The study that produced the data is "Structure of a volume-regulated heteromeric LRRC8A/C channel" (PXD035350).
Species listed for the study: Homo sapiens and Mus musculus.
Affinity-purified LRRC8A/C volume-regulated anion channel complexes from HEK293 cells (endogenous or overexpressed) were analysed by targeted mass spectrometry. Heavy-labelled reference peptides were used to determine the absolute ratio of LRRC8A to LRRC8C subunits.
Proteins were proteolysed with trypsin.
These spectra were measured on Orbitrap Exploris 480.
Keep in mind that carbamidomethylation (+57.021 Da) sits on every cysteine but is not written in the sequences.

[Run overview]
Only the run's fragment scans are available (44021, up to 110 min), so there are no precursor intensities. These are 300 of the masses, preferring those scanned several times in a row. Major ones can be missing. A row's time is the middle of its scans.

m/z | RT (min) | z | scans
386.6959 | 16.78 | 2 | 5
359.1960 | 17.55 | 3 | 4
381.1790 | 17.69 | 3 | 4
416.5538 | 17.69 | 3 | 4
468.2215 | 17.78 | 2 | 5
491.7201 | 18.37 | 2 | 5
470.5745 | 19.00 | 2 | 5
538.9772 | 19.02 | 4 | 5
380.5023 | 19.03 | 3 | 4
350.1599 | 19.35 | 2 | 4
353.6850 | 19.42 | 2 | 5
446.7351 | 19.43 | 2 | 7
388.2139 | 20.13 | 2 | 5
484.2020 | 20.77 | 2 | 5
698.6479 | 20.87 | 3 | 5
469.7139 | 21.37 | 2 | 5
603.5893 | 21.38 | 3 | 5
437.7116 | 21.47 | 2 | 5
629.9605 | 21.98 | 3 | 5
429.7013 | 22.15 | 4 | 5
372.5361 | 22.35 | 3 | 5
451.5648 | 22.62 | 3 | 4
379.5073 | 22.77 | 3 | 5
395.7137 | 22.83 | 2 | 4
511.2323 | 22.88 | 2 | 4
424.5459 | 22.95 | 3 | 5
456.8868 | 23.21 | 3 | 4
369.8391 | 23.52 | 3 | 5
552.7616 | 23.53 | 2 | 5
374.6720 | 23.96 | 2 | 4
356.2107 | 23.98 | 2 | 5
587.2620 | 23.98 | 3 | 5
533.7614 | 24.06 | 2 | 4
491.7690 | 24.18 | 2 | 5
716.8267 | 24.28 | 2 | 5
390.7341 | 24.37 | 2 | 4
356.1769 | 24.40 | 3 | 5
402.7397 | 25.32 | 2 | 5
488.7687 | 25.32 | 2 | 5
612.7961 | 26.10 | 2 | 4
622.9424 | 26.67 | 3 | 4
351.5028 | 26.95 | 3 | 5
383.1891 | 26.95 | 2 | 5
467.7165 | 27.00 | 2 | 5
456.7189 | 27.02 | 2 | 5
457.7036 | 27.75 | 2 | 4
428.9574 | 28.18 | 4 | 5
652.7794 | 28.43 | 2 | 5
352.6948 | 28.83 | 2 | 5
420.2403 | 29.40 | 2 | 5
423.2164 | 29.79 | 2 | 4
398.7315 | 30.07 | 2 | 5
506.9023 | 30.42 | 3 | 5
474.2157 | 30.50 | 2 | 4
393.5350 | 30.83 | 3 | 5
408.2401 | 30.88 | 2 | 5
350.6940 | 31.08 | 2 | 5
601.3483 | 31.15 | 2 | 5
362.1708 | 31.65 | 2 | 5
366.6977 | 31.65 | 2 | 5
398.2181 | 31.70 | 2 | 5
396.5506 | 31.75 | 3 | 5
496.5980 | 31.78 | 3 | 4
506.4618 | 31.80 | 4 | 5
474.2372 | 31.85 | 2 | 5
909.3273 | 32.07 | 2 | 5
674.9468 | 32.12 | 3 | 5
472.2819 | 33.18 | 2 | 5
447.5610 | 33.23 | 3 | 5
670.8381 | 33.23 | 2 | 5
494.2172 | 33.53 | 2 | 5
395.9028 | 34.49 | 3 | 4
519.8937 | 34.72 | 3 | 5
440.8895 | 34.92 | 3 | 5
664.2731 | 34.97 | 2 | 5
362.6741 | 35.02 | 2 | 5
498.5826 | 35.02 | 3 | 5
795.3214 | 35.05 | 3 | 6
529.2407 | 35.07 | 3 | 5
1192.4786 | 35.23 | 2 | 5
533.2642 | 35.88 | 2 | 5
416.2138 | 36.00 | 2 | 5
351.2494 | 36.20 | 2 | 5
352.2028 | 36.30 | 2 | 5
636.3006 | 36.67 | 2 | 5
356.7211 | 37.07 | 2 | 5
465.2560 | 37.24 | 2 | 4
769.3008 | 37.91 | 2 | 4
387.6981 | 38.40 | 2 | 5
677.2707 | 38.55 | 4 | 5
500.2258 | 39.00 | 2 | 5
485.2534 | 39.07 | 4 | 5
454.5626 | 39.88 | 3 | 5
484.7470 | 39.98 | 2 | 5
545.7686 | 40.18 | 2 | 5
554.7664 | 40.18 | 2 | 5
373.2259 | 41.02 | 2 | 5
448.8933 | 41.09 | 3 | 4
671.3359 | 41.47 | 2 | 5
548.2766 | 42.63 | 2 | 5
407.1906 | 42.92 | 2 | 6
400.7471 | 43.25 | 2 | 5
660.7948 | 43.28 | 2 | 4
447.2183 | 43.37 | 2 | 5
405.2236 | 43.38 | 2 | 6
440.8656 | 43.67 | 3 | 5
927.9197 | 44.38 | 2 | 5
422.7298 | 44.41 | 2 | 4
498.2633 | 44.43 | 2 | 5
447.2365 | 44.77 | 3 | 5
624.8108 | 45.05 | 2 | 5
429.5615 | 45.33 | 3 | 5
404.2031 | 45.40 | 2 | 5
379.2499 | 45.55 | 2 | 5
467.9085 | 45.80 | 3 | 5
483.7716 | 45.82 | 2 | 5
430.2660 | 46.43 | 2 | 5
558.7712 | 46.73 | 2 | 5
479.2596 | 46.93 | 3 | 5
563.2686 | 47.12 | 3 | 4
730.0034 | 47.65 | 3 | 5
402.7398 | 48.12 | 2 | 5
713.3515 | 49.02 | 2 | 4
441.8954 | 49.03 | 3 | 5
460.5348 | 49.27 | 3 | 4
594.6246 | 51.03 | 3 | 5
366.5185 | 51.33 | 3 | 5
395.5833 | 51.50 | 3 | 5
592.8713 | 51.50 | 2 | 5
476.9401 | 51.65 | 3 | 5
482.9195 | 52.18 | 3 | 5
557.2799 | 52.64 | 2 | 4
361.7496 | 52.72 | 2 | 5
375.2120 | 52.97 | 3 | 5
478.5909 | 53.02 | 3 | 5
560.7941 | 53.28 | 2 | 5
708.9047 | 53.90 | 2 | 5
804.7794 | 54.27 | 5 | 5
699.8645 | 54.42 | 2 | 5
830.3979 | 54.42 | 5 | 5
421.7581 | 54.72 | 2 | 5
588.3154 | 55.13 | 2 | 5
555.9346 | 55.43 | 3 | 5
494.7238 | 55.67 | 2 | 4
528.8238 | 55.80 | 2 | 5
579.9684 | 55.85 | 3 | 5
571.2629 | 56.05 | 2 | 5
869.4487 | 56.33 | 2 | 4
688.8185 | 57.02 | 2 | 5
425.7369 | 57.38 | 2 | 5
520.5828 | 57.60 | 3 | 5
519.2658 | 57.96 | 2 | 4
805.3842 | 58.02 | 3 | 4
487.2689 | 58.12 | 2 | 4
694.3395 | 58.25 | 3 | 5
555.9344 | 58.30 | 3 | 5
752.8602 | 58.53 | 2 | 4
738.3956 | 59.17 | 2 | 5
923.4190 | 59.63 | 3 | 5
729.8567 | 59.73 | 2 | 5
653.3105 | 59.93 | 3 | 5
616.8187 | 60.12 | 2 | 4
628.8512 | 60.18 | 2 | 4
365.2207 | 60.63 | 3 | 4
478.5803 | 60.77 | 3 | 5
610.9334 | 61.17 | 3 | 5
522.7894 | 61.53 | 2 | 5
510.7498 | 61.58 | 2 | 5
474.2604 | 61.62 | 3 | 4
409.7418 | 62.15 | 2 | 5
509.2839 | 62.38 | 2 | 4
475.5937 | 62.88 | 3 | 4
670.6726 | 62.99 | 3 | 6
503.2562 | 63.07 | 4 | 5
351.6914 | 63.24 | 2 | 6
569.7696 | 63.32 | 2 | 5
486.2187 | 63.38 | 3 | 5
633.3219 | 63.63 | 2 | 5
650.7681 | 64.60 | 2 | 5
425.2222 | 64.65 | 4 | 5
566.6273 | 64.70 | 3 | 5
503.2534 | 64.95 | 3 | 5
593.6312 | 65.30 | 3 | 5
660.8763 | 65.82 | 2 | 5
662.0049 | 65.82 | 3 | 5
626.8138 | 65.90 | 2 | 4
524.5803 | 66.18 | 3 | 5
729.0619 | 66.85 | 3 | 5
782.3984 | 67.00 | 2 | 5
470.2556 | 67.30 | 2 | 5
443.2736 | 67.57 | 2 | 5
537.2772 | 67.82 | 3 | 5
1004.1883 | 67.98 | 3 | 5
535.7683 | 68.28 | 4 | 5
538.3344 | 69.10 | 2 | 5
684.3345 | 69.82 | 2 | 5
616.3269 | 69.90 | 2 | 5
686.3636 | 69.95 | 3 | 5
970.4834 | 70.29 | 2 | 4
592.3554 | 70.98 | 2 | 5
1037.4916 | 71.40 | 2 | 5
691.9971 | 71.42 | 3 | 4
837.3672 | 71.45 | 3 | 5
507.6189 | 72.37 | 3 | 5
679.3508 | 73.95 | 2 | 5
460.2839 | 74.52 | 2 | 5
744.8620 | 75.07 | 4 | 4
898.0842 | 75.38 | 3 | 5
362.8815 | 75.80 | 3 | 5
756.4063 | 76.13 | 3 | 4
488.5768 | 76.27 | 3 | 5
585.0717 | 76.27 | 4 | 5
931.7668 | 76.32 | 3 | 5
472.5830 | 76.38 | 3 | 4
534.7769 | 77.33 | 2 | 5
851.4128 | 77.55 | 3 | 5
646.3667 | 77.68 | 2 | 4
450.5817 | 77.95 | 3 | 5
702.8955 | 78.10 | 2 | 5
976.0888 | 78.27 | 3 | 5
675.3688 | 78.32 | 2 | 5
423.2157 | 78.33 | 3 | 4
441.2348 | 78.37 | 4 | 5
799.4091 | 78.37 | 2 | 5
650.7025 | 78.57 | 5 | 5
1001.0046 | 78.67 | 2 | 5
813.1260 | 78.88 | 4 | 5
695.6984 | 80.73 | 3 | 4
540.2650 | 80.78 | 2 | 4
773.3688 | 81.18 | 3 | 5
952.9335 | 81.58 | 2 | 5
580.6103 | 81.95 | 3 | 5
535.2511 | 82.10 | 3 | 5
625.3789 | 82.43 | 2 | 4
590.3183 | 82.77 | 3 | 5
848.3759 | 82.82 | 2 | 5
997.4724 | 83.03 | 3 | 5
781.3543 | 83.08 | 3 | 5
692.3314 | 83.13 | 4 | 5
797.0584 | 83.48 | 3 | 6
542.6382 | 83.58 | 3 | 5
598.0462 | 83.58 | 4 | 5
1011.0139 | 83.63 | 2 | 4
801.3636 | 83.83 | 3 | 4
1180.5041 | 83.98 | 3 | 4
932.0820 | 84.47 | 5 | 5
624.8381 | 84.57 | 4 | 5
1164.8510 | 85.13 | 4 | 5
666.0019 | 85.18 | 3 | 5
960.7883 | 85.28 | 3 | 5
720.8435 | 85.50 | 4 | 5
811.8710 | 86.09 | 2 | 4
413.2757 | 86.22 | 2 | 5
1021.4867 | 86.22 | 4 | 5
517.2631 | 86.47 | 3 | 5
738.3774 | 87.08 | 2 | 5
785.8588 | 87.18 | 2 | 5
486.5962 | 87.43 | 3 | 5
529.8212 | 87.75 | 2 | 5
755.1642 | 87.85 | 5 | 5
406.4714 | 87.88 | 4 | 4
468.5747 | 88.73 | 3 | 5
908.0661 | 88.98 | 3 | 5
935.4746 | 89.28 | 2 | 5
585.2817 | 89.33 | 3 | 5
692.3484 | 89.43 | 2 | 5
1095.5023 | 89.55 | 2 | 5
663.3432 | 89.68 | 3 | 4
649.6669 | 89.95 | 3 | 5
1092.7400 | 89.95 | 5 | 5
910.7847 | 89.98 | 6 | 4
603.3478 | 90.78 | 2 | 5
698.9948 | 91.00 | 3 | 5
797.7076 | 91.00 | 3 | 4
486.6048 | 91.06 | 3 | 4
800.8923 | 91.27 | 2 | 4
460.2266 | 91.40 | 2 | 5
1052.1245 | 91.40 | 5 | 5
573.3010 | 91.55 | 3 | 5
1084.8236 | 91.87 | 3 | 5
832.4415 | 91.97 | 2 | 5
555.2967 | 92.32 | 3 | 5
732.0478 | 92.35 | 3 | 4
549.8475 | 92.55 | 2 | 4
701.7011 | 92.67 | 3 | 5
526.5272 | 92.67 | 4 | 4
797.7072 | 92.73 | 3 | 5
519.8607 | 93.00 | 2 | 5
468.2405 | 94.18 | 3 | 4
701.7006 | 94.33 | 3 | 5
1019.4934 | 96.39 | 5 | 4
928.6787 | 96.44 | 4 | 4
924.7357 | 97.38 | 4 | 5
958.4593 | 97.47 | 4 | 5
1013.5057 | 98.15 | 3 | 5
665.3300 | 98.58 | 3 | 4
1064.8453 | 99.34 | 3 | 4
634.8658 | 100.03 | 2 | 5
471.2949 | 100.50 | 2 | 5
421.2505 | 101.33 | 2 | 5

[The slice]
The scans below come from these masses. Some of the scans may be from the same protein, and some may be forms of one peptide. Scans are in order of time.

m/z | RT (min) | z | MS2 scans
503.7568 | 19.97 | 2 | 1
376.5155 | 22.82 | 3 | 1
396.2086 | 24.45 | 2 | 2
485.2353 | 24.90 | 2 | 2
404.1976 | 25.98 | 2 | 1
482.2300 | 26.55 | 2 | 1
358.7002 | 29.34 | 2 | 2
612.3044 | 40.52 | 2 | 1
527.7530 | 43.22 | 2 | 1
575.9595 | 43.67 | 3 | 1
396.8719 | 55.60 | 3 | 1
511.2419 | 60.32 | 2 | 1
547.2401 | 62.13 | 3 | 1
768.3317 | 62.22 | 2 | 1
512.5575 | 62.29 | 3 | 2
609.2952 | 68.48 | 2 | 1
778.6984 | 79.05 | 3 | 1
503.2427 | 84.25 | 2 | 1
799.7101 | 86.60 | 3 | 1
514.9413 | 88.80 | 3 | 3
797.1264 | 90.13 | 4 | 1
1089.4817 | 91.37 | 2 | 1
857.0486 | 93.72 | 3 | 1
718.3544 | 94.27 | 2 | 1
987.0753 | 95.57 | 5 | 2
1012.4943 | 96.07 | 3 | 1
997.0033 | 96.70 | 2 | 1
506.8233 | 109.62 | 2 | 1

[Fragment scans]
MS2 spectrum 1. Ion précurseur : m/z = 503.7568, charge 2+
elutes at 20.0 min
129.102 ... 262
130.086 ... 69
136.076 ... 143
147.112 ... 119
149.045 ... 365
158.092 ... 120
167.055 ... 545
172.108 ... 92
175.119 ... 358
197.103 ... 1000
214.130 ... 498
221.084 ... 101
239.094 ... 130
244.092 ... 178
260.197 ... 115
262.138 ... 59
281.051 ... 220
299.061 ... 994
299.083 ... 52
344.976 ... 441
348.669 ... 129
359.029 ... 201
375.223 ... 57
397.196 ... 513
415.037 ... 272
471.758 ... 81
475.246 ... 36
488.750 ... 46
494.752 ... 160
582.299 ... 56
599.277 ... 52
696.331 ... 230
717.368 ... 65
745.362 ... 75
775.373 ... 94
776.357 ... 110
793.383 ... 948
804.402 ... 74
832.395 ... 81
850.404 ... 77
First choice: GRPPSSYSR
Estimated probability: 0.99
Alternative assignments: none close
From: Liprin-alpha-3 (PPFIA3, O75145)
Explained peaks: 197.10 is b(2)-NH3, 793.38 is y(7), 397.20 is y(7) 2+, 214.13 is b(2), 175.12 is y(1), 696.33 is y(6), 494.75 is prec-H2O 2+, 136.08 is Y immonium, 348.67 is y(6) 2+, 158.09 is y(1)-NH3, 776.36 is y(7)-NH3, 775.37 is y(7)-H2O, 832.40 is b(8), 745.36 is b(7), 804.40 is a(8), 717.37 is a(7), 582.30 is b(6), 599.28 is y(5), 475.25 is y(8) 2+

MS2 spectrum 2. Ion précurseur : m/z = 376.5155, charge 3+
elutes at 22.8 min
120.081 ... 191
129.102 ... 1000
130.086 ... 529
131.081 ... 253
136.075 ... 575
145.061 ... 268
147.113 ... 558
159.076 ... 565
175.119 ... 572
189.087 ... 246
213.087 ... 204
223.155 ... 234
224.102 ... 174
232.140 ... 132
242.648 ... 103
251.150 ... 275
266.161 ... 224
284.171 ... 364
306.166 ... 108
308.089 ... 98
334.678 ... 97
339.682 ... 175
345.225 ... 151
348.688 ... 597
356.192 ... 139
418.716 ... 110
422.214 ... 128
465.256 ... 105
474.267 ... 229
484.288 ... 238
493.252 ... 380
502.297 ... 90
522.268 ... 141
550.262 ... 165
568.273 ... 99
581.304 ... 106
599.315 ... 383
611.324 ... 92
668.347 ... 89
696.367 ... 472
First choice: GSEGTPDSLHK
Estimated probability: 0.99
Alternative assignments: none close
From: Liprin-alpha-3 (PPFIA3, O75145)
Explained peaks: 129.10 is y(1)-H2O, 348.69 is y(6) 2+, 147.11 is y(1), 130.09 is y(1)-NH3, 696.37 is y(6), 599.32 is y(5), 284.17 is y(2), 145.06 is b(2), 484.29 is y(4), 266.16 is y(2)-H2O, 339.68 is y(6)-H2O 2+, 550.26 is int. PDSLH, 418.72 is y(8)-H2O 2+, 581.30 is y(5)-H2O, 242.65 is y(4) 2+

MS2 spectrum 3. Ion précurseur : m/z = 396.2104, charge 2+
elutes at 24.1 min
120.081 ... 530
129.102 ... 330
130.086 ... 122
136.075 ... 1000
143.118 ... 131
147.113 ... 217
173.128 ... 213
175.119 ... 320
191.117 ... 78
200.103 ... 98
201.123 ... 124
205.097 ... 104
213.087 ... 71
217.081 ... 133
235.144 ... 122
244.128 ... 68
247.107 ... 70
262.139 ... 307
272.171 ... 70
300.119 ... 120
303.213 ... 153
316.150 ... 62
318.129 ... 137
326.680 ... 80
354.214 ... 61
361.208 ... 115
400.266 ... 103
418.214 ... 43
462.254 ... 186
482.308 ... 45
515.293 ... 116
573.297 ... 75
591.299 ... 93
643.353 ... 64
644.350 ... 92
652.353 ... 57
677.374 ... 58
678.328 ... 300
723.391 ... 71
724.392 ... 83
First choice: LSETVDK
Estimated probability: 0.99
Alternative assignments: none close
From: Liprin-alpha-3 (PPFIA3, O75145)
Explained peaks: 129.10 is y(1)-H2O, 262.14 is y(2), 678.33 is y(6), 147.11 is y(1), 173.13 is a(2), 462.25 is y(4), 318.13 is int. SET, 201.12 is b(2), 130.09 is y(1)-NH3, 300.12 is int. SET-H2O, 361.21 is y(3), 591.30 is y(5), 244.13 is y(2)-H2O, 316.15 is int. TVD
Likely co-fragmented peptide: YVAQAHDKPR (3+), giving 175.12 is y(1), 272.17 is y(2), 400.27 is y(3), 515.29 is y(4), 652.35 is y(5), 723.39 is y(6)

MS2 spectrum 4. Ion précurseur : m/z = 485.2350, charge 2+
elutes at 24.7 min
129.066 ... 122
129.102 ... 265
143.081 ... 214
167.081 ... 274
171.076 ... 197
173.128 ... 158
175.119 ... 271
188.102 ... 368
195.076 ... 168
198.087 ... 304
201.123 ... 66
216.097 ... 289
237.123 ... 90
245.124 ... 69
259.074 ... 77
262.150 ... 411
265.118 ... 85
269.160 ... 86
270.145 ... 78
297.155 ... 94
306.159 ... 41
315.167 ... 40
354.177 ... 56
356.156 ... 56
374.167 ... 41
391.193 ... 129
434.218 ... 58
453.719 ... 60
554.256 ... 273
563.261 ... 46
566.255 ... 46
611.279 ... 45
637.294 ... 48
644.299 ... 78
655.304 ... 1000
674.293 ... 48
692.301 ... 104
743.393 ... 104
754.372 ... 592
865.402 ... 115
First choice: NTVTYESR
Estimated probability: 0.99
Alternative assignments: none close
From: Intraflagellar transport protein 70B (IFT70B, Q8N4P2) (or a close relative)
Explained peaks: 655.30 is y(5), 754.37 is y(6), 262.15 is y(2), 188.10 is a(2), 198.09 is b(2)-H2O, 216.10 is b(2), 554.26 is y(4), 175.12 is y(1), 173.13 is int. TV-CO, 391.19 is y(3), 297.16 is b(3)-H2O, 237.12 is int. TY-CO, 265.12 is int. TY, 245.12 is y(2)-NH3, 201.12 is int. TV, 637.29 is y(5)-H2O, 374.17 is y(3)-NH3, 315.17 is b(3)

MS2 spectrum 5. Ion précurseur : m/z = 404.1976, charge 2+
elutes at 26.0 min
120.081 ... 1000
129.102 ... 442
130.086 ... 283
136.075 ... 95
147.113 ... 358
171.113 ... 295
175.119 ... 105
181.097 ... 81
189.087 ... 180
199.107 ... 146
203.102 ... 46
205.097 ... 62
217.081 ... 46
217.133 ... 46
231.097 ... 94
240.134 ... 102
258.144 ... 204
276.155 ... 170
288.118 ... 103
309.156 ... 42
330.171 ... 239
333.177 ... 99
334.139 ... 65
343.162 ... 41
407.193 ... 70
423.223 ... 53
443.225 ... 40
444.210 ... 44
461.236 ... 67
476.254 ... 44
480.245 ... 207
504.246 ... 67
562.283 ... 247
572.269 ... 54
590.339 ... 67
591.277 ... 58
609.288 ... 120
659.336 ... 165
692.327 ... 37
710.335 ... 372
First choice: PTEGFEK
Estimated probability: 0.99
Alternative assignments: none close
From: Intraflagellar transport protein 70B (IFT70B, Q8N4P2) (or a close relative)
Explained peaks: 120.08 is F immonium, 129.10 is y(1)-H2O, 710.34 is y(6), 147.11 is y(1), 171.11 is a(2), 130.09 is y(1)-NH3, 480.25 is y(4), 258.14 is y(2)-H2O, 276.16 is y(2), 199.11 is b(2), 609.29 is y(5), 288.12 is int. TEG, 231.10 is int. TE, 181.10 is b(2)-H2O, 334.14 is int. EGF, 205.10 is int. GF, 591.28 is y(5)-H2O, 423.22 is y(3), 203.10 is int. TE-CO, 692.33 is y(6)-H2O

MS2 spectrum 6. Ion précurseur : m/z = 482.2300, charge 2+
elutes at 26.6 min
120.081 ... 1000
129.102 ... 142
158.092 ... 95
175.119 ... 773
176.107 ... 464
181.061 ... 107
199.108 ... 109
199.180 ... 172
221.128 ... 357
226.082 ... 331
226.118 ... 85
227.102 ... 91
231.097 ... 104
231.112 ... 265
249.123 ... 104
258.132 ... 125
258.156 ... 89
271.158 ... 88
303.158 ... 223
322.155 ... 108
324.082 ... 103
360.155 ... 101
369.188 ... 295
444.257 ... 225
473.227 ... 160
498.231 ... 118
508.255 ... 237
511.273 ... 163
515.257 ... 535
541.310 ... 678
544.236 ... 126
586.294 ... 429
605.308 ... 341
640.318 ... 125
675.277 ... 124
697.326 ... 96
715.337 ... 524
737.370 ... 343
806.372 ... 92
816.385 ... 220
First choice: FTEAPQDR
Estimated probability: 0.99
Alternative assignments: none close
From: WASH complex subunit 2A (WASHC2A, Q641Q2)
Explained peaks: 120.08 is F immonium, 175.12 is y(1), 515.26 is y(4), 715.34 is y(6), 586.29 is y(5), 221.13 is a(2), 231.11 is b(2)-H2O, 816.39 is y(7), 473.23 is prec-H2O 2+, 258.13 is y(4) 2+, 498.23 is y(4)-NH3, 249.12 is b(2), 231.10 is int. TE, 360.16 is b(3)-H2O, 697.33 is y(6)-H2O, 158.09 is y(1)-NH3, 226.12 is int. PQ

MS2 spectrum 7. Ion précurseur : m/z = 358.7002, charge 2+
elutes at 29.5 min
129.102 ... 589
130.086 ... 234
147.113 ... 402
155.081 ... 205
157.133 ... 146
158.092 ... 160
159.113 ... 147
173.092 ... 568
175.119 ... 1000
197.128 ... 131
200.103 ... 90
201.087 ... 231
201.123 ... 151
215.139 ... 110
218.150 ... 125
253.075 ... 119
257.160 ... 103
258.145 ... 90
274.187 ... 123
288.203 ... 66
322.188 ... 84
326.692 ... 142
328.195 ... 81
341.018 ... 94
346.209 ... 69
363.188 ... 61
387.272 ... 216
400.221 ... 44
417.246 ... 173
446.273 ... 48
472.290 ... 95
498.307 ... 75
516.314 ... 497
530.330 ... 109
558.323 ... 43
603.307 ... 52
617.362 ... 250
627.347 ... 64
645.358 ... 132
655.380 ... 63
First choice: AEVAQAK
Estimated probability: 0.99
Alternative assignments: none close
From: Activator of basal transcription 1 (ABT1, Q9ULW3)
Explained peaks: 129.10 is y(1)-H2O, 173.09 is a(2), 516.31 is y(5), 147.11 is y(1), 130.09 is y(1)-NH3, 201.09 is b(2), 417.25 is y(4), 201.12 is y(2)-NH3, 645.36 is y(6), 218.15 is y(2), 346.21 is y(3), 627.35 is y(6)-H2O, 400.22 is y(4)-NH3

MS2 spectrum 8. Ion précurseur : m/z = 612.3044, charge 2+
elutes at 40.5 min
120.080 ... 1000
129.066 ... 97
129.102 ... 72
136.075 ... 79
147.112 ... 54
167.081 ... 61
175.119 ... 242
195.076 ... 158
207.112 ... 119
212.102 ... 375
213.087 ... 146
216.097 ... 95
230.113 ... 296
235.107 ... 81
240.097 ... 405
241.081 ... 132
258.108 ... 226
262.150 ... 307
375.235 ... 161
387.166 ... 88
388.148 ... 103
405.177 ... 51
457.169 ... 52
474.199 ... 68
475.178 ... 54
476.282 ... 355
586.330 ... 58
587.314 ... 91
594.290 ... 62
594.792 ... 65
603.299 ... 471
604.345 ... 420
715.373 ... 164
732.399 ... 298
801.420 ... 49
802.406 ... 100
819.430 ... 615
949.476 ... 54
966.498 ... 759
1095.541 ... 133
First choice: QEFSQQTISR
Estimated probability: 0.99
Alternative assignments: none close
From: WASH complex subunit 2A (WASHC2A, Q641Q2) (or a close relative)
Explained peaks: 120.08 is F immonium, 966.50 is y(8), 819.43 is y(7), 603.30 is prec-H2O 2+, 604.35 is y(5), 240.10 is b(2)-H2O, 476.28 is y(4), 262.15 is y(2), 732.40 is y(6), 230.11 is a(2), 175.12 is y(1), 258.11 is b(2), 715.37 is y(6)-NH3, 375.24 is y(3), 1095.54 is y(9), 241.08 is b(2)-NH3, 207.11 is int. FS-CO, 388.15 is b(3)-NH3, 802.41 is y(7)-NH3, 216.10 is int. SQ, 587.31 is y(5)-NH3, 387.17 is b(3)-H2O, 235.11 is int. FS, 474.20 is b(4)-H2O, 586.33 is y(5)-H2O, 949.48 is y(8)-NH3, 475.18 is b(4)-NH3, 405.18 is b(3), 801.42 is y(7)-H2O

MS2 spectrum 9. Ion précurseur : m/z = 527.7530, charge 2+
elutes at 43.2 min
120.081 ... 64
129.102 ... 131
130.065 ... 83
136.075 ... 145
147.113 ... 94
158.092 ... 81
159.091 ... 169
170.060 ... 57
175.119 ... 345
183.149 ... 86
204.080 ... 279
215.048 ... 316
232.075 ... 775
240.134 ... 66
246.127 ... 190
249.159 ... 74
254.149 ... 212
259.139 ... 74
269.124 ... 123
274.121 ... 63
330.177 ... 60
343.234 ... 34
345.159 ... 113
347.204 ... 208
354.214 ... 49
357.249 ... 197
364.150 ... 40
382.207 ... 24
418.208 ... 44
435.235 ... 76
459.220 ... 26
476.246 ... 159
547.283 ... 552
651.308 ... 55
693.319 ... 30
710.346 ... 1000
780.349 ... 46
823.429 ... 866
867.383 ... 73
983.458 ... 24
First choice: ACLYAEATR
Estimated probability: 0.99
Alternative assignments: none close
From: Intraflagellar transport protein 70B (IFT70B, Q8N4P2)
Explained peaks: 710.35 is y(6), 823.43 is y(7), 232.08 is b(2), 547.28 is y(5), 175.12 is y(1), 204.08 is a(2), 347.20 is y(3), 246.13 is int. CL-CO, 476.25 is y(4), 136.08 is Y immonium, 345.16 is b(3), 158.09 is y(1)-NH3, 259.14 is y(2)-NH3, 274.12 is int. CL, 330.18 is y(3)-NH3, 364.15 is int. YAE, 693.32 is y(6)-NH3, 459.22 is y(4)-NH3, 983.46 is y(8)
Likely co-fragmented peptide: WSESEPYR (2+), giving 435.24 is y(3), 651.31 is y(5), 780.35 is y(6), 867.38 is y(7)

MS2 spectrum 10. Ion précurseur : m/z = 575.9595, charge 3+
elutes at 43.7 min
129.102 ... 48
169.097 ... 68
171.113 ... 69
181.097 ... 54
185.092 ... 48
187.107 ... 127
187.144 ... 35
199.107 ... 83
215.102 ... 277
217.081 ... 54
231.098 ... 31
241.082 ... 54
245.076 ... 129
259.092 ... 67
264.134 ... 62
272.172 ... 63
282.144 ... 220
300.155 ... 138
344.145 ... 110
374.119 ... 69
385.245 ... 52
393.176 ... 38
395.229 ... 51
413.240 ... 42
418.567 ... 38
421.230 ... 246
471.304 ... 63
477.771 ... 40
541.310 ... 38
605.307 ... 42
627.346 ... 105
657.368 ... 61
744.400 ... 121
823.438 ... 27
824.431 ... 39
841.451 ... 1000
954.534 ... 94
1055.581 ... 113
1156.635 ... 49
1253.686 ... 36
First choice: VDEEPTTLPSGEAKPR
Estimated probability: 0.99
Alternative assignments: none close
From: WASH complex subunit 2A (WASHC2A, Q641Q2) (or a close relative)
Explained peaks: 841.45 is y(8), 215.10 is b(2), 421.23 is y(8) 2+, 282.14 is int. PTT-H2O, 300.16 is int. PTT, 245.08 is int. DE, 187.11 is a(2), 744.40 is y(7), 1055.58 is y(10), 344.15 is b(3), 627.35 is y(12) 2+, 954.53 is y(9), 199.11 is int. PT, 171.11 is int. PT-CO, 374.12 is int. DEE, 259.09 is int. EE, 272.17 is y(2), 471.30 is y(4), 657.37 is y(6), 241.08 is int. EE-H2O, 217.08 is int. DE-CO, 181.10 is int. PT-H2O, 1156.64 is y(11), 185.09 is int. PS, 413.24 is int. PTTL, 477.77 is y(9) 2+, 824.43 is y(8)-NH3, 1253.69 is y(12), 231.10 is int. EE-CO, 823.44 is y(8)-H2O

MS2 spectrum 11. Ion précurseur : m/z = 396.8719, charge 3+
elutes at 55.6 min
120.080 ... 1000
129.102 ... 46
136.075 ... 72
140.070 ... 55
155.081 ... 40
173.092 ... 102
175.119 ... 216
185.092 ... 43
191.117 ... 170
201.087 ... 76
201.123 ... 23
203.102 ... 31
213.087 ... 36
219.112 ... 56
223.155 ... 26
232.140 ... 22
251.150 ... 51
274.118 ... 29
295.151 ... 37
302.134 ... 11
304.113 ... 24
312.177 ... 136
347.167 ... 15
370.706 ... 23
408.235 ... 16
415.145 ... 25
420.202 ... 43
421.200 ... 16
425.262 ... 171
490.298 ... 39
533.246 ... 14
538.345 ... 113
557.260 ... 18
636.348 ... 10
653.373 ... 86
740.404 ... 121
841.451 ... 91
First choice: FAETSDILHR
Estimated probability: 0.99
Alternative assignments: none close
From: Serine/threonine-protein kinase TBK1 (TBK1, Q9UHD2)
Explained peaks: 120.08 is F immonium, 175.12 is y(1), 425.26 is y(3), 191.12 is a(2), 312.18 is y(2), 740.40 is y(6), 538.35 is y(4), 173.09 is int. AE-CO, 841.45 is y(7), 653.37 is y(5), 201.09 is int. AE, 219.11 is b(2), 251.15 is int. LH, 295.15 is y(2)-NH3, 223.16 is int. LH-CO, 304.11 is int. TSD, 370.71 is y(6) 2+, 408.24 is y(3)-NH3, 302.13 is int. AET, 636.35 is y(5)-NH3

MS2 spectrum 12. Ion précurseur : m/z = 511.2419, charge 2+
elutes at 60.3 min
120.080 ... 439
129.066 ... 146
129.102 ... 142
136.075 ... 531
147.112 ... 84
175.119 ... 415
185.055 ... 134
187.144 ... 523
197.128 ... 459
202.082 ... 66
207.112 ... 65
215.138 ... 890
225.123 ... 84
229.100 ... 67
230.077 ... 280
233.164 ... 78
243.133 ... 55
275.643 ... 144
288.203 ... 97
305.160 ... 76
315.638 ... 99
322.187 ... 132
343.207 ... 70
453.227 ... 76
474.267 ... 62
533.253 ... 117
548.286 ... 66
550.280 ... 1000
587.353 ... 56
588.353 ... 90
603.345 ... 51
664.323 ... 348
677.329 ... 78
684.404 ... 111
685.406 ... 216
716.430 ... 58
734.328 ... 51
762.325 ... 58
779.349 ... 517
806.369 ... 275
First choice: ELCAMELR
Estimated probability: 0.95
Alternative assignments: none close
From: Kelch-like protein 38 (Klhl38, Q8BSF5, Mus musculus)
Explained peaks: 215.14 is a(2), 779.35 is y(6), 175.12 is y(1), 288.20 is y(2), 225.12 is b(2)-H2O, 548.29 is y(4), 762.33 is y(6)-NH3, 243.13 is b(2)

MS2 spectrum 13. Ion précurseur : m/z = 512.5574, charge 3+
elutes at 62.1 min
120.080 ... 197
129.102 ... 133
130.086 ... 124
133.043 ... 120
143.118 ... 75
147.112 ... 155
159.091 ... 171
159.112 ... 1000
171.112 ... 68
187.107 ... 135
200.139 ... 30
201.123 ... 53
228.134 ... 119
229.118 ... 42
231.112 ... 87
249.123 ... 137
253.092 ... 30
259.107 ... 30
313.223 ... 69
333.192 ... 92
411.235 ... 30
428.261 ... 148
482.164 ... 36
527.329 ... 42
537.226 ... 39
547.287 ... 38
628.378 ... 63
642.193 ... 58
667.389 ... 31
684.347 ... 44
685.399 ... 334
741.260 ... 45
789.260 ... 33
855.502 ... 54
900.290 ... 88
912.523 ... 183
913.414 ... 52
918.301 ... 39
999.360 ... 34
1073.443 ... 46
First choice: SVEFCNDHDVWK
Estimated probability: 0.99
Alternative assignments: none close
From: Intraflagellar transport protein 70B (IFT70B, Q8N4P2) (or a close relative)
Explained peaks: 159.11 is a(2), 120.08 is F immonium, 159.09 is W immonium, 147.11 is y(1), 187.11 is b(2), 129.10 is y(1)-H2O, 130.09 is y(1)-NH3, 133.04 is C(cam) immonium, 333.19 is y(2), 201.12 is int. VE-CO, 913.41 is y(7), 1073.44 is y(8), 684.35 is y(5), 229.12 is int. VE, 537.23 is y(8) 2+, 547.29 is y(4), 482.16 is int. NDHD, 253.09 is int. DH

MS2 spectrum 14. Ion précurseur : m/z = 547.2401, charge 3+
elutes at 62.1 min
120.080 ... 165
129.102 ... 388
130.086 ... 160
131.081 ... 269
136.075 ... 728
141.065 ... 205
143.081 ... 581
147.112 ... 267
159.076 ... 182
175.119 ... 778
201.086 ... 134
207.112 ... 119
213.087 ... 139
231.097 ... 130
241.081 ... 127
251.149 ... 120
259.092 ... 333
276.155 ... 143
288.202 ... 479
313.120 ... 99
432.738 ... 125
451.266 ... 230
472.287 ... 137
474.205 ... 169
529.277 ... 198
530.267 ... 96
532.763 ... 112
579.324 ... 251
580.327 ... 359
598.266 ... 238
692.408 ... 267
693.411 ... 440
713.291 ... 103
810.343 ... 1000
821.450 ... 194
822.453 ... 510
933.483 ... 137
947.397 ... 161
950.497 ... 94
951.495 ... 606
First choice: GTEEYLHPDMYER
Estimated probability: 0.99
Alternative assignments: none close
From: Serine/threonine-protein kinase TBK1 (TBK1, Q9UHD2) (or a close relative)
Explained peaks: 810.34 is y(6), 175.12 is y(1), 136.08 is Y immonium, 131.08 is a(2), 598.27 is y(4), 141.07 is b(2)-H2O, 159.08 is b(2), 474.21 is y(7) 2+, 947.40 is y(7), 713.29 is y(5)

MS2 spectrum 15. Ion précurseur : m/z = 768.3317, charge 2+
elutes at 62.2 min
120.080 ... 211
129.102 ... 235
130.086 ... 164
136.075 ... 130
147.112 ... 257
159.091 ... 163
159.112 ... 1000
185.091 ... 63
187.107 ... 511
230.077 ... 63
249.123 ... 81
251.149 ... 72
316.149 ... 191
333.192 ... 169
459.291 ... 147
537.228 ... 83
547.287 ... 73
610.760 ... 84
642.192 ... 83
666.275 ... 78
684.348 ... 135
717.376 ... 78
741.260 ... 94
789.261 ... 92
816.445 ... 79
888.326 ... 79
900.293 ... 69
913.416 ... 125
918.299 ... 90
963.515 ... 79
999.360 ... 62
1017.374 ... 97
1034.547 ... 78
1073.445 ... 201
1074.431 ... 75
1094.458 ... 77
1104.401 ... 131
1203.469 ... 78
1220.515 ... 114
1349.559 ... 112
Same neutral mass as scan 13, in a different charge state and at about the same time. Shared peaks include scan 13's b(2), y(1), y(2), y(4), y(5), y(7), y(8) and y(8) 2+.
First choice: SVEFCNDHDVWK
Estimated probability: 0.99
Alternative assignments: none close
From: Intraflagellar transport protein 70B (IFT70B, Q8N4P2) (or a close relative)
Explained peaks: 159.11 is a(2), 187.11 is b(2), 147.11 is y(1), 129.10 is y(1)-H2O, 120.08 is F immonium, 1073.45 is y(8), 316.15 is b(3), 333.19 is y(2), 130.09 is y(1)-NH3, 159.09 is W immonium, 684.35 is y(5), 1104.40 is b(9), 913.42 is y(7), 1220.52 is y(9), 1349.56 is y(10), 610.76 is y(9) 2+, 537.23 is y(8) 2+, 666.28 is y(10)-H2O 2+, 1203.47 is b(10), 547.29 is y(4), 230.08 is int. ND

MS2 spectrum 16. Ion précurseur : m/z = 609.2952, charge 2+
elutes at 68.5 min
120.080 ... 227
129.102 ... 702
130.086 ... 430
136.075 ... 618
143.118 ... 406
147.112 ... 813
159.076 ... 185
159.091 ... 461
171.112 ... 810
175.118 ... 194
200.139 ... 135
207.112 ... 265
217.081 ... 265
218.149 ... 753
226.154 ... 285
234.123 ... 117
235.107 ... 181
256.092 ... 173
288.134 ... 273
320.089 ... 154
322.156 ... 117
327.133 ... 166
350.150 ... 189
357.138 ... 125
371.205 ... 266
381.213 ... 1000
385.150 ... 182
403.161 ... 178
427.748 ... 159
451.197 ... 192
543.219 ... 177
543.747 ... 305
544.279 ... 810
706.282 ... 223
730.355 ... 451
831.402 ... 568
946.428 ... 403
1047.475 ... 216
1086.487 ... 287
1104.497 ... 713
First choice: LGTDTWYYAK
Estimated probability: 0.99
Alternative assignments: none close
From: Intraflagellar transport protein 70B (IFT70B, Q8N4P2) (or a close relative)
Explained peaks: 381.21 is y(3), 147.11 is y(1), 171.11 is b(2), 544.28 is y(4), 218.15 is y(2), 1104.50 is y(9), 129.10 is y(1)-H2O, 136.08 is Y immonium, 831.40 is y(6), 159.09 is W immonium, 730.36 is y(5), 130.09 is y(1)-NH3, 143.12 is a(2), 946.43 is y(7), 543.75 is y(9)-H2O 2+, 1086.49 is y(9)-H2O, 288.13 is int. TW, 207.11 is int. YA-CO, 217.08 is int. TD, 1047.48 is y(8), 451.20 is int. TWY, 350.15 is int. WY, 159.08 is int. GT, 385.15 is int. DTW-H2O, 235.11 is int. YA, 403.16 is int. DTW, 327.13 is int. YY, 200.14 is y(2)-H2O, 322.16 is int. WY-CO

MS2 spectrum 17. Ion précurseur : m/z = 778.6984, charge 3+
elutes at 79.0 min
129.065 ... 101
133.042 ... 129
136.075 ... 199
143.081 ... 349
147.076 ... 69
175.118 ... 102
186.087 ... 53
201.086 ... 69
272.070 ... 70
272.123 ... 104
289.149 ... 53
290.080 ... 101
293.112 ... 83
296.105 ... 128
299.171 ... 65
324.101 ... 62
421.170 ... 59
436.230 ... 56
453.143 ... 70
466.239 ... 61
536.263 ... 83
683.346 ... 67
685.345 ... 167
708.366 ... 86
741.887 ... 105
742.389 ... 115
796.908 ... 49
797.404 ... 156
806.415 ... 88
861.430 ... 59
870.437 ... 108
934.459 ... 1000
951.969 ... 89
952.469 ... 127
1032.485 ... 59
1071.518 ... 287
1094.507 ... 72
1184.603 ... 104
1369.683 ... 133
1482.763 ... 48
First choice: AAECYEQLGQLHPELEQYR
Estimated probability: 0.99
Alternative assignments: none close
From: Intraflagellar transport protein 70B (IFT70B, Q8N4P2) (or a close relative)
Explained peaks: 934.46 is y(7), 143.08 is b(2), 1071.52 is y(8), 136.08 is Y immonium, 685.35 is y(11) 2+, 797.40 is y(13)-NH3 2+, 1369.68 is y(11), 133.04 is C(cam) immonium, 296.11 is int. CY-CO, 952.47 is y(15) 2+ 13C, 742.39 is y(12) 2+ 13C, 870.44 is y(14) 2+, 741.89 is y(12) 2+, 272.12 is b(3), 1184.60 is y(9), 175.12 is y(1), 290.08 is int. EC, 951.97 is y(15) 2+, 708.37 is y(5), 293.11 is int. YE, 536.26 is y(8) 2+, 272.07 is int. EC-H2O, 453.14 is int. ECY, 201.09 is int. AE, 299.17 is int. QLG, 324.10 is int. CY, 466.24 is y(3), 421.17 is int. YEQ, 861.43 is y(14)-H2O 2+, 436.23 is int. GQLH, 186.09 is int. GQ, 796.91 is y(13)-H2O 2+, 1482.76 is y(12)

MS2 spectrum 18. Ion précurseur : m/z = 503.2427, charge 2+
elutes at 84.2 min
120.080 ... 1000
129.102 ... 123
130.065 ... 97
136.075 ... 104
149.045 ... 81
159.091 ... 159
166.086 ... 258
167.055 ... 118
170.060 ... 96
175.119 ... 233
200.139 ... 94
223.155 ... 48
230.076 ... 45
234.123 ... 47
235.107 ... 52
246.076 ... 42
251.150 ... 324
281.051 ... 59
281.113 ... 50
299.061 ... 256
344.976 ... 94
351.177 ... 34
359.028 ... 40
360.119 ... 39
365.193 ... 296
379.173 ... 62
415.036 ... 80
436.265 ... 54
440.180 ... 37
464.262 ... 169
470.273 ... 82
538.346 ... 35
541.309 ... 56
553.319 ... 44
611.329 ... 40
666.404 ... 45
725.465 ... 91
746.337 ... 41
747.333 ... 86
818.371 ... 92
First choice: LHNVFNDF
Estimated probability: 0.99
Alternative assignments: none close
From: WASH complex subunit 2A (WASHC2A, Q641Q2) (or a close relative)
Explained peaks: 120.08 is F immonium, 251.15 is b(2), 365.19 is b(3), 166.09 is y(1), 464.26 is b(4), 436.27 is a(4), 281.11 is y(2), 223.16 is a(2), 230.08 is int. ND, 611.33 is b(5), 351.18 is int. HNV

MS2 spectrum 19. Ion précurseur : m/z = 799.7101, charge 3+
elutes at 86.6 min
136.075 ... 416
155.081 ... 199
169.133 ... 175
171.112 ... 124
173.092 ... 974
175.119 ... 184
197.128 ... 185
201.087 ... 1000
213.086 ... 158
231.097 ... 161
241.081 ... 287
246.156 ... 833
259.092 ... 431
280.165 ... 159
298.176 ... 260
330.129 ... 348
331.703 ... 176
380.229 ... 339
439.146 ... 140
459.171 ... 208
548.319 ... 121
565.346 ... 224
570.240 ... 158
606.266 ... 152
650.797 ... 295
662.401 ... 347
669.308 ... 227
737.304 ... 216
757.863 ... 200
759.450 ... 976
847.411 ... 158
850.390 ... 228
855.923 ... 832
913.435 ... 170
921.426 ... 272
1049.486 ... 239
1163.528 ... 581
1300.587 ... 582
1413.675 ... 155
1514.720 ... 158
First choice: AEEELDPVTLHNQALMNMDAR
Estimated probability: 0.99
Alternative assignments: none close
From: Intraflagellar transport protein 70B (IFT70B, Q8N4P2) (or a close relative)
Explained peaks: 201.09 is b(2), 173.09 is a(2), 246.16 is y(2), 855.92 is y(15) 2+, 1300.59 is y(11), 1163.53 is y(10), 259.09 is int. EE, 330.13 is b(3), 650.80 is y(11) 2+, 241.08 is int. EE-H2O, 921.43 is y(8), 298.18 is int. PVT, 1049.49 is y(9), 850.39 is y(7), 737.30 is y(6), 459.17 is b(4), 757.86 is y(13) 2+, 197.13 is int. PV, 175.12 is y(1), 169.13 is int. PV-CO, 913.44 is y(16) 2+, 231.10 is int. EE-CO, 280.17 is int. PVT-H2O, 1514.72 is y(13), 847.41 is y(15)-NH3 2+, 213.09 is int. DP, 1413.68 is y(12), 606.27 is y(5), 548.32 is int. PVTLH

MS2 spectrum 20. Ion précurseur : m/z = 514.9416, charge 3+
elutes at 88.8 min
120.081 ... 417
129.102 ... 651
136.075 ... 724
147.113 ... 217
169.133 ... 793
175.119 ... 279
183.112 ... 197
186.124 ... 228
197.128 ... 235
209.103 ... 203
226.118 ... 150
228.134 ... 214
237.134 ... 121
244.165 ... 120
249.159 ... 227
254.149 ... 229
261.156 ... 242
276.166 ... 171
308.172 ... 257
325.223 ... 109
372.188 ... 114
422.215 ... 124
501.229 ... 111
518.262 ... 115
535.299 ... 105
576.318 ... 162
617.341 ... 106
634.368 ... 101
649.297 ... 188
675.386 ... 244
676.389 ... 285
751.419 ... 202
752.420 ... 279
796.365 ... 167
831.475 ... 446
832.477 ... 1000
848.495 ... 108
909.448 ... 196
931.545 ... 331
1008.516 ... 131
First choice: LNVAHVLFMQENK
Estimated probability: 0.99
Alternative assignments: none close
From: Intraflagellar transport protein 70B (IFT70B, Q8N4P2) (or a close relative)
Explained peaks: 129.10 is y(1)-H2O, 120.08 is F immonium, 308.17 is int. VAH, 261.16 is y(2), 147.11 is y(1), 228.13 is b(2), 909.45 is y(7), 649.30 is y(5), 796.37 is y(6), 1008.52 is y(8), 422.22 is int. NVAH, 518.26 is y(4), 372.19 is y(3)-H2O, 501.23 is y(4)-NH3, 617.34 is b(6)-NH3, 535.30 is b(5), 634.37 is b(6)

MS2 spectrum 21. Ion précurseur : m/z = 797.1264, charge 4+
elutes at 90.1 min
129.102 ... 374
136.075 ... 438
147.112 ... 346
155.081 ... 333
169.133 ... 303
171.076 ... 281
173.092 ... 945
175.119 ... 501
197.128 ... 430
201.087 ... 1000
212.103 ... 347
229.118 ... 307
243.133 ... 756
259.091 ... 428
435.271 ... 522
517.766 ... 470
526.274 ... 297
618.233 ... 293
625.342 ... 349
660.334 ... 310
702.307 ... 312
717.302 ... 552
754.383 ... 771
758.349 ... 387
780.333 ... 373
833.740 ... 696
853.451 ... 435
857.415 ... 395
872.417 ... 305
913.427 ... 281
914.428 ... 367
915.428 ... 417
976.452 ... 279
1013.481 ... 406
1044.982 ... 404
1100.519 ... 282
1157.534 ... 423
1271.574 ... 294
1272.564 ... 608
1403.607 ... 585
First choice: AEEELDPVTLHNQALMNMDARPTEGFEK
Estimated probability: 0.60
Alternative assignments: none close
From: Intraflagellar transport protein 70B (IFT70B, Q8N4P2) (or a close relative), if the peptide is right
Explained peaks: 201.09 is b(2), 173.09 is a(2), 833.74 is y(22) 3+, 517.77 is y(9) 2+, 1044.98 is y(18) 2+, 129.10 is y(1)-H2O, 147.11 is y(1), 976.45 is y(17) 2+

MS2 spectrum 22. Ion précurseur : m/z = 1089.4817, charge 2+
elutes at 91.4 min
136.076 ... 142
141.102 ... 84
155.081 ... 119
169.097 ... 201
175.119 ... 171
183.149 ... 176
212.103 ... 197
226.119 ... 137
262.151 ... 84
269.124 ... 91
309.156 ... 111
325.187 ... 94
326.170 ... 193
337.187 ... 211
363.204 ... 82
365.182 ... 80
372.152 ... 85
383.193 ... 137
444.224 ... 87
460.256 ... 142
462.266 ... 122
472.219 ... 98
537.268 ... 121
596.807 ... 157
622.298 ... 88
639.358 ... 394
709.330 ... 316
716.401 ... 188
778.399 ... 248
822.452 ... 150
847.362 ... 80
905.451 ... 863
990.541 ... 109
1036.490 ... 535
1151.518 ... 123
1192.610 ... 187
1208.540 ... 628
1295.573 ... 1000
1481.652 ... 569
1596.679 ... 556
First choice: AENGPIDWSGDMPVSCSLSR
Estimated probability: 0.99
Alternative assignments: none close
From: Serine/threonine-protein kinase TBK1 (TBK1, Q9UHD2)
Explained peaks: 1295.57 is y(12), 905.45 is y(8), 1208.54 is y(11), 1481.65 is y(13), 1596.68 is y(14), 1036.49 is y(9), 709.33 is y(6), 326.17 is int. PID, 175.12 is y(1), 383.19 is int. GPID, 1151.52 is y(10), 462.27 is y(4), 155.08 is int. GP, 269.12 is int. NGP, 622.30 is y(5), 372.15 is b(4), 262.15 is y(2)

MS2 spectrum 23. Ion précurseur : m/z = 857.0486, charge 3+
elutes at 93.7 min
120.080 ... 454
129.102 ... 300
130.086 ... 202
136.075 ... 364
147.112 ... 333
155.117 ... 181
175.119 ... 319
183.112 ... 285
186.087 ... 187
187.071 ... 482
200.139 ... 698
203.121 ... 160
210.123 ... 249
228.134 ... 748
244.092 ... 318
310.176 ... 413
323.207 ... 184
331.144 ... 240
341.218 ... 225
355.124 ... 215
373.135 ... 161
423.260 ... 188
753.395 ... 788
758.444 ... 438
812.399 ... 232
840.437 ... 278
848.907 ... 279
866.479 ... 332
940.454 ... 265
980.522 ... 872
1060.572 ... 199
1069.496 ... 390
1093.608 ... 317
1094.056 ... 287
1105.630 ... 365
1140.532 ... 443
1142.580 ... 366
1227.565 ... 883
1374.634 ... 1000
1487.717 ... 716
First choice: EGGEESGGENETDGQINLGCLLYK
Estimated probability: 0.90
Alternative assignments: none close
From: Intraflagellar transport protein 70B (IFT70B, Q8N4P2)
Explained peaks: 980.52 is y(8), 753.40 is y(6), 187.07 is b(2), 310.18 is y(2), 136.08 is Y immonium, 147.11 is y(1), 866.48 is y(7), 244.09 is b(3), 1093.61 is y(9), 129.10 is y(1)-H2O, 331.14 is int. LGC, 812.40 is y(14) 2+, 341.22 is int. INL, 355.12 is b(4)-H2O, 130.09 is y(1)-NH3, 423.26 is y(3), 373.14 is b(4)

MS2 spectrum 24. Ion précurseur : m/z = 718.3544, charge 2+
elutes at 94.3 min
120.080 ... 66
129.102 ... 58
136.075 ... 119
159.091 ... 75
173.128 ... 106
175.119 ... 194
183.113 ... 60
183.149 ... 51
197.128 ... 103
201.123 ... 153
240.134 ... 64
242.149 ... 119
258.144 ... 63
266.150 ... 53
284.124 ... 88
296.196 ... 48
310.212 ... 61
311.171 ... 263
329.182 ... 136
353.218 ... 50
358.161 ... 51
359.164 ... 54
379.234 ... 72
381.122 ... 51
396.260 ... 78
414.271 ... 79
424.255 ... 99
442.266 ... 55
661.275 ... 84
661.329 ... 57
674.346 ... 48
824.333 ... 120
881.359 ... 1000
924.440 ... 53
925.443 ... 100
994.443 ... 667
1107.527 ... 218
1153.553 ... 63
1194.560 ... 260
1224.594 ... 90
First choice: AGLSLLGYCYYR
Estimated probability: 0.99
Alternative assignments: none close
From: Intraflagellar transport protein 70B (IFT70B, Q8N4P2) (or a close relative)
Explained peaks: 881.36 is y(6), 994.44 is y(7), 311.17 is b(4)-H2O, 1194.56 is y(9), 1107.53 is y(8), 175.12 is y(1), 201.12 is int. LS, 329.18 is b(4), 824.33 is y(5), 136.08 is Y immonium, 242.15 is b(3), 173.13 is int. LS-CO, 424.26 is b(5)-H2O, 661.28 is y(4), 414.27 is a(5), 240.13 is int. GLS-H2O, 258.14 is int. GLS, 183.11 is int. LS-H2O, 442.27 is b(5), 381.12 is int. GYC

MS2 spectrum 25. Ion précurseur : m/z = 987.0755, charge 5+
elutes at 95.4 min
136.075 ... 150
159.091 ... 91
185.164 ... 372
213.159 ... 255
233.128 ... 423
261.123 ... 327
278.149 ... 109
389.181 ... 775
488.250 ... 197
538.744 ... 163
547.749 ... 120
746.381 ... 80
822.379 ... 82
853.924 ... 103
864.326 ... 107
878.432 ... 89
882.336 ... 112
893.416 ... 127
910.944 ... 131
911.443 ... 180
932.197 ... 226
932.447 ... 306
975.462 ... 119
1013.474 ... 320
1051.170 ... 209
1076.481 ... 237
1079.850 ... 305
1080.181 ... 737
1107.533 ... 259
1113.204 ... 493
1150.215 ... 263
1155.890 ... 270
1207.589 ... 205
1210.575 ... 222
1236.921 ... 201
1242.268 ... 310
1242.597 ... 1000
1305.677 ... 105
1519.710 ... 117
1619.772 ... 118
First choice: no peptide assigned

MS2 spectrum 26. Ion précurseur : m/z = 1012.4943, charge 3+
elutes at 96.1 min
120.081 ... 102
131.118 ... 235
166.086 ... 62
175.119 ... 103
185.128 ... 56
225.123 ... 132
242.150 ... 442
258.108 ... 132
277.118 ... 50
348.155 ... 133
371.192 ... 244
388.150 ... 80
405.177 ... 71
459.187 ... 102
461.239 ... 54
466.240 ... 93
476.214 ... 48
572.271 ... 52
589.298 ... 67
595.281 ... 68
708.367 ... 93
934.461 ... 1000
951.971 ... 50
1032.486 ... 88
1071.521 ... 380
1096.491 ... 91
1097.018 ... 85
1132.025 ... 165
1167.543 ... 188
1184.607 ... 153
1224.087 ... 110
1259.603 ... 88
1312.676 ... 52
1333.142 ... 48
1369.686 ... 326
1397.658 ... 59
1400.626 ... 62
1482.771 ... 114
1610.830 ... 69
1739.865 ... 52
Compared with scan 17, this peptide measures about 701.39 Da heavier. The peaks in common include scan 17's y(3), y(5), y(7), y(8), y(9), y(11), y(12) and y(15) 2+.
First choice: LQEFALAAECYEQLGQLHPELEQYR
Estimated probability: 0.99
Alternative assignments: none close
From: Intraflagellar transport protein 70B (IFT70B, Q8N4P2) (or a close relative)
Explained peaks: 934.46 is y(7), 242.15 is b(2), 1071.52 is y(8), 1369.69 is y(11), 371.19 is b(3), 1167.54 is y(19) 2+, 1132.03 is y(18) 2+, 1184.61 is y(9), 348.16 is int. EFA, 225.12 is b(2)-NH3, 258.11 is int. QE, 1482.77 is y(12), 1224.09 is y(20) 2+, 175.12 is y(1), 120.08 is F immonium, 466.24 is y(3), 708.37 is y(5), 1259.60 is y(21) 2+, 405.18 is int. QEF, 1610.83 is y(13), 595.28 is y(4), 589.30 is b(5), 1397.66 is y(23) 2+, 185.13 is int. AL, 461.24 is int. EFAL, 572.27 is b(5)-NH3, 1739.87 is y(14), 277.12 is int. EF, 951.97 is y(15) 2+, 476.21 is int. QEFA, 1333.14 is y(22) 2+

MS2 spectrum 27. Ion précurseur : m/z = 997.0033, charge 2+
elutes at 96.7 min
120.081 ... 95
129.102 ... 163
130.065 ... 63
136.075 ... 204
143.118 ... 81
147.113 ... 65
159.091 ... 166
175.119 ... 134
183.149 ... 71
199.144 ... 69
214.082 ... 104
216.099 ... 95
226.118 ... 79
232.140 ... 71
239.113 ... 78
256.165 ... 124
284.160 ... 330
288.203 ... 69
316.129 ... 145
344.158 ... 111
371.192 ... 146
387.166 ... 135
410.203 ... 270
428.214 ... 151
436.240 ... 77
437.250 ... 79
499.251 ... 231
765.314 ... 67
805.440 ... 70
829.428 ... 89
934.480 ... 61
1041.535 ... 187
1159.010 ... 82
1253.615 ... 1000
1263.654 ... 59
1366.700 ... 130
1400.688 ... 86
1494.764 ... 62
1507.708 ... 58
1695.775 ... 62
First choice: [Acetyl]-AGLSGAQIPDGEFTAVVYR
Estimated probability: 0.99
Alternative assignments: none close
From: Intraflagellar transport protein 70B (IFT70B, Q8N4P2)
Explained peaks: 1253.62 is y(11), 284.16 is b(3), 410.20 is b(5)-H2O, 499.25 is b(6), 136.08 is Y immonium, 1041.54 is y(9), 428.21 is b(5), 371.19 is b(4), 175.12 is y(1), 1366.70 is y(12), 256.17 is a(3), 344.16 is int. SGAQ, 216.10 is int. SGA, 120.08 is F immonium, 437.25 is y(3), 199.14 is int. VV, 1494.76 is y(13)

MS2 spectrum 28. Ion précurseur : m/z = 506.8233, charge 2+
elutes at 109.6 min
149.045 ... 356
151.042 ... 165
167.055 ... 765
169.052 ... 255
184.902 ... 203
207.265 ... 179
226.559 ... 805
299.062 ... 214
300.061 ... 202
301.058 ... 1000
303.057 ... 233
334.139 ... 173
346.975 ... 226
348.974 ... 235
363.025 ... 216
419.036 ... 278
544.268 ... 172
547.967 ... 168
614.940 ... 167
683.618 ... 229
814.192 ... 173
First choice: no reliable match

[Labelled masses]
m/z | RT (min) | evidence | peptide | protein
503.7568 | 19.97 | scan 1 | GRPPSSYSR | PPFIA3
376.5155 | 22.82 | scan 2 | GSEGTPDSLHK | PPFIA3
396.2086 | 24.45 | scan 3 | LSETVDK | PPFIA3
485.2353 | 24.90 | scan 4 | NTVTYESR | IFT70B (or a close relative)
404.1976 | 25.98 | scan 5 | PTEGFEK | IFT70B (or a close relative)
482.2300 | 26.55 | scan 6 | FTEAPQDR | WASHC2A
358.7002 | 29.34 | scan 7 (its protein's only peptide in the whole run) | AEVAQAK | ABT1 (rests on one peptide)
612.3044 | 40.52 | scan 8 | QEFSQQTISR | WASHC2A (or a close relative)
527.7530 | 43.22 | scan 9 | ACLYAEATR | IFT70B
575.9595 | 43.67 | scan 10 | VDEEPTTLPSGEAKPR | WASHC2A (or a close relative)
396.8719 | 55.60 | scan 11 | FAETSDILHR | TBK1
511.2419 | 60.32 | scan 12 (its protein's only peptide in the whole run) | ELCAMELR | Klhl38 (rests on one peptide)
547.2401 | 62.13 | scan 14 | GTEEYLHPDMYER | TBK1 (or a close relative)
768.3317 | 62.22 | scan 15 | SVEFCNDHDVWK | IFT70B (or a close relative)
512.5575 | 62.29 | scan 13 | SVEFCNDHDVWK | IFT70B (or a close relative)
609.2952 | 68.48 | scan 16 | LGTDTWYYAK | IFT70B (or a close relative)
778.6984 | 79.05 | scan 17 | AAECYEQLGQLHPELEQYR | IFT70B (or a close relative)
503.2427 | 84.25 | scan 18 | LHNVFNDF | WASHC2A (or a close relative)
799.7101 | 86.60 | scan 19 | AEEELDPVTLHNQALMNMDAR | IFT70B (or a close relative)
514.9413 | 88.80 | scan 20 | LNVAHVLFMQENK | IFT70B (or a close relative)
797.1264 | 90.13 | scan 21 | AEEELDPVTLHNQALMNMDARPTEGFEK (uncertain) | IFT70B (or a close relative), if the peptide is right
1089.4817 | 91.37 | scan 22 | AENGPIDWSGDMPVSCSLSR | TBK1
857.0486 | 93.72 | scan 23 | EGGEESGGENETDGQINLGCLLYK | IFT70B
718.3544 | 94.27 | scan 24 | AGLSLLGYCYYR | IFT70B (or a close relative)
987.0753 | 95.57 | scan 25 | unknown | -
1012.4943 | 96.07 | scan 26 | LQEFALAAECYEQLGQLHPELEQYR | IFT70B (or a close relative)
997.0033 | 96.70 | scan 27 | [Acetyl]-AGLSGAQIPDGEFTAVVYR | IFT70B
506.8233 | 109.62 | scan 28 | unknown | -

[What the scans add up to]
- Scans 1, 2 and 3: 3 peptides of Liprin-alpha-3 (PPFIA3, O75145). These scans cover residues 430-436, 499-507 and 746-756 of its 1194 residues.
- Scans 4, 5, 9, 13, 15, 16, 17, 19, 20, 23, 24, 26 and 27: 12 peptides of Intraflagellar transport protein 70B (IFT70B, Q8N4P2). These scans cover residues 2-20, 46-82, 92-100, 143-166, 281-308, 450-474, 578-587 and 644-651 of its 665 residues. 9 of the peptides could also come from a close relative. Scan 21 may belong here too.
- Scans 6, 8, 10 and 18: 4 peptides of WASH complex subunit 2A (WASHC2A, Q641Q2). These scans cover residues 48-57, 79-86, 305-320 and 378-385 of its 1341 residues. 3 of the peptides could also come from a close relative.
- Scans 11, 14 and 22: 3 peptides of Serine/threonine-protein kinase TBK1 (TBK1, Q9UHD2). These scans cover residues 175-187, 252-271 and 299-308 of its 729 residues. 1 of the peptides could also come from a close relative.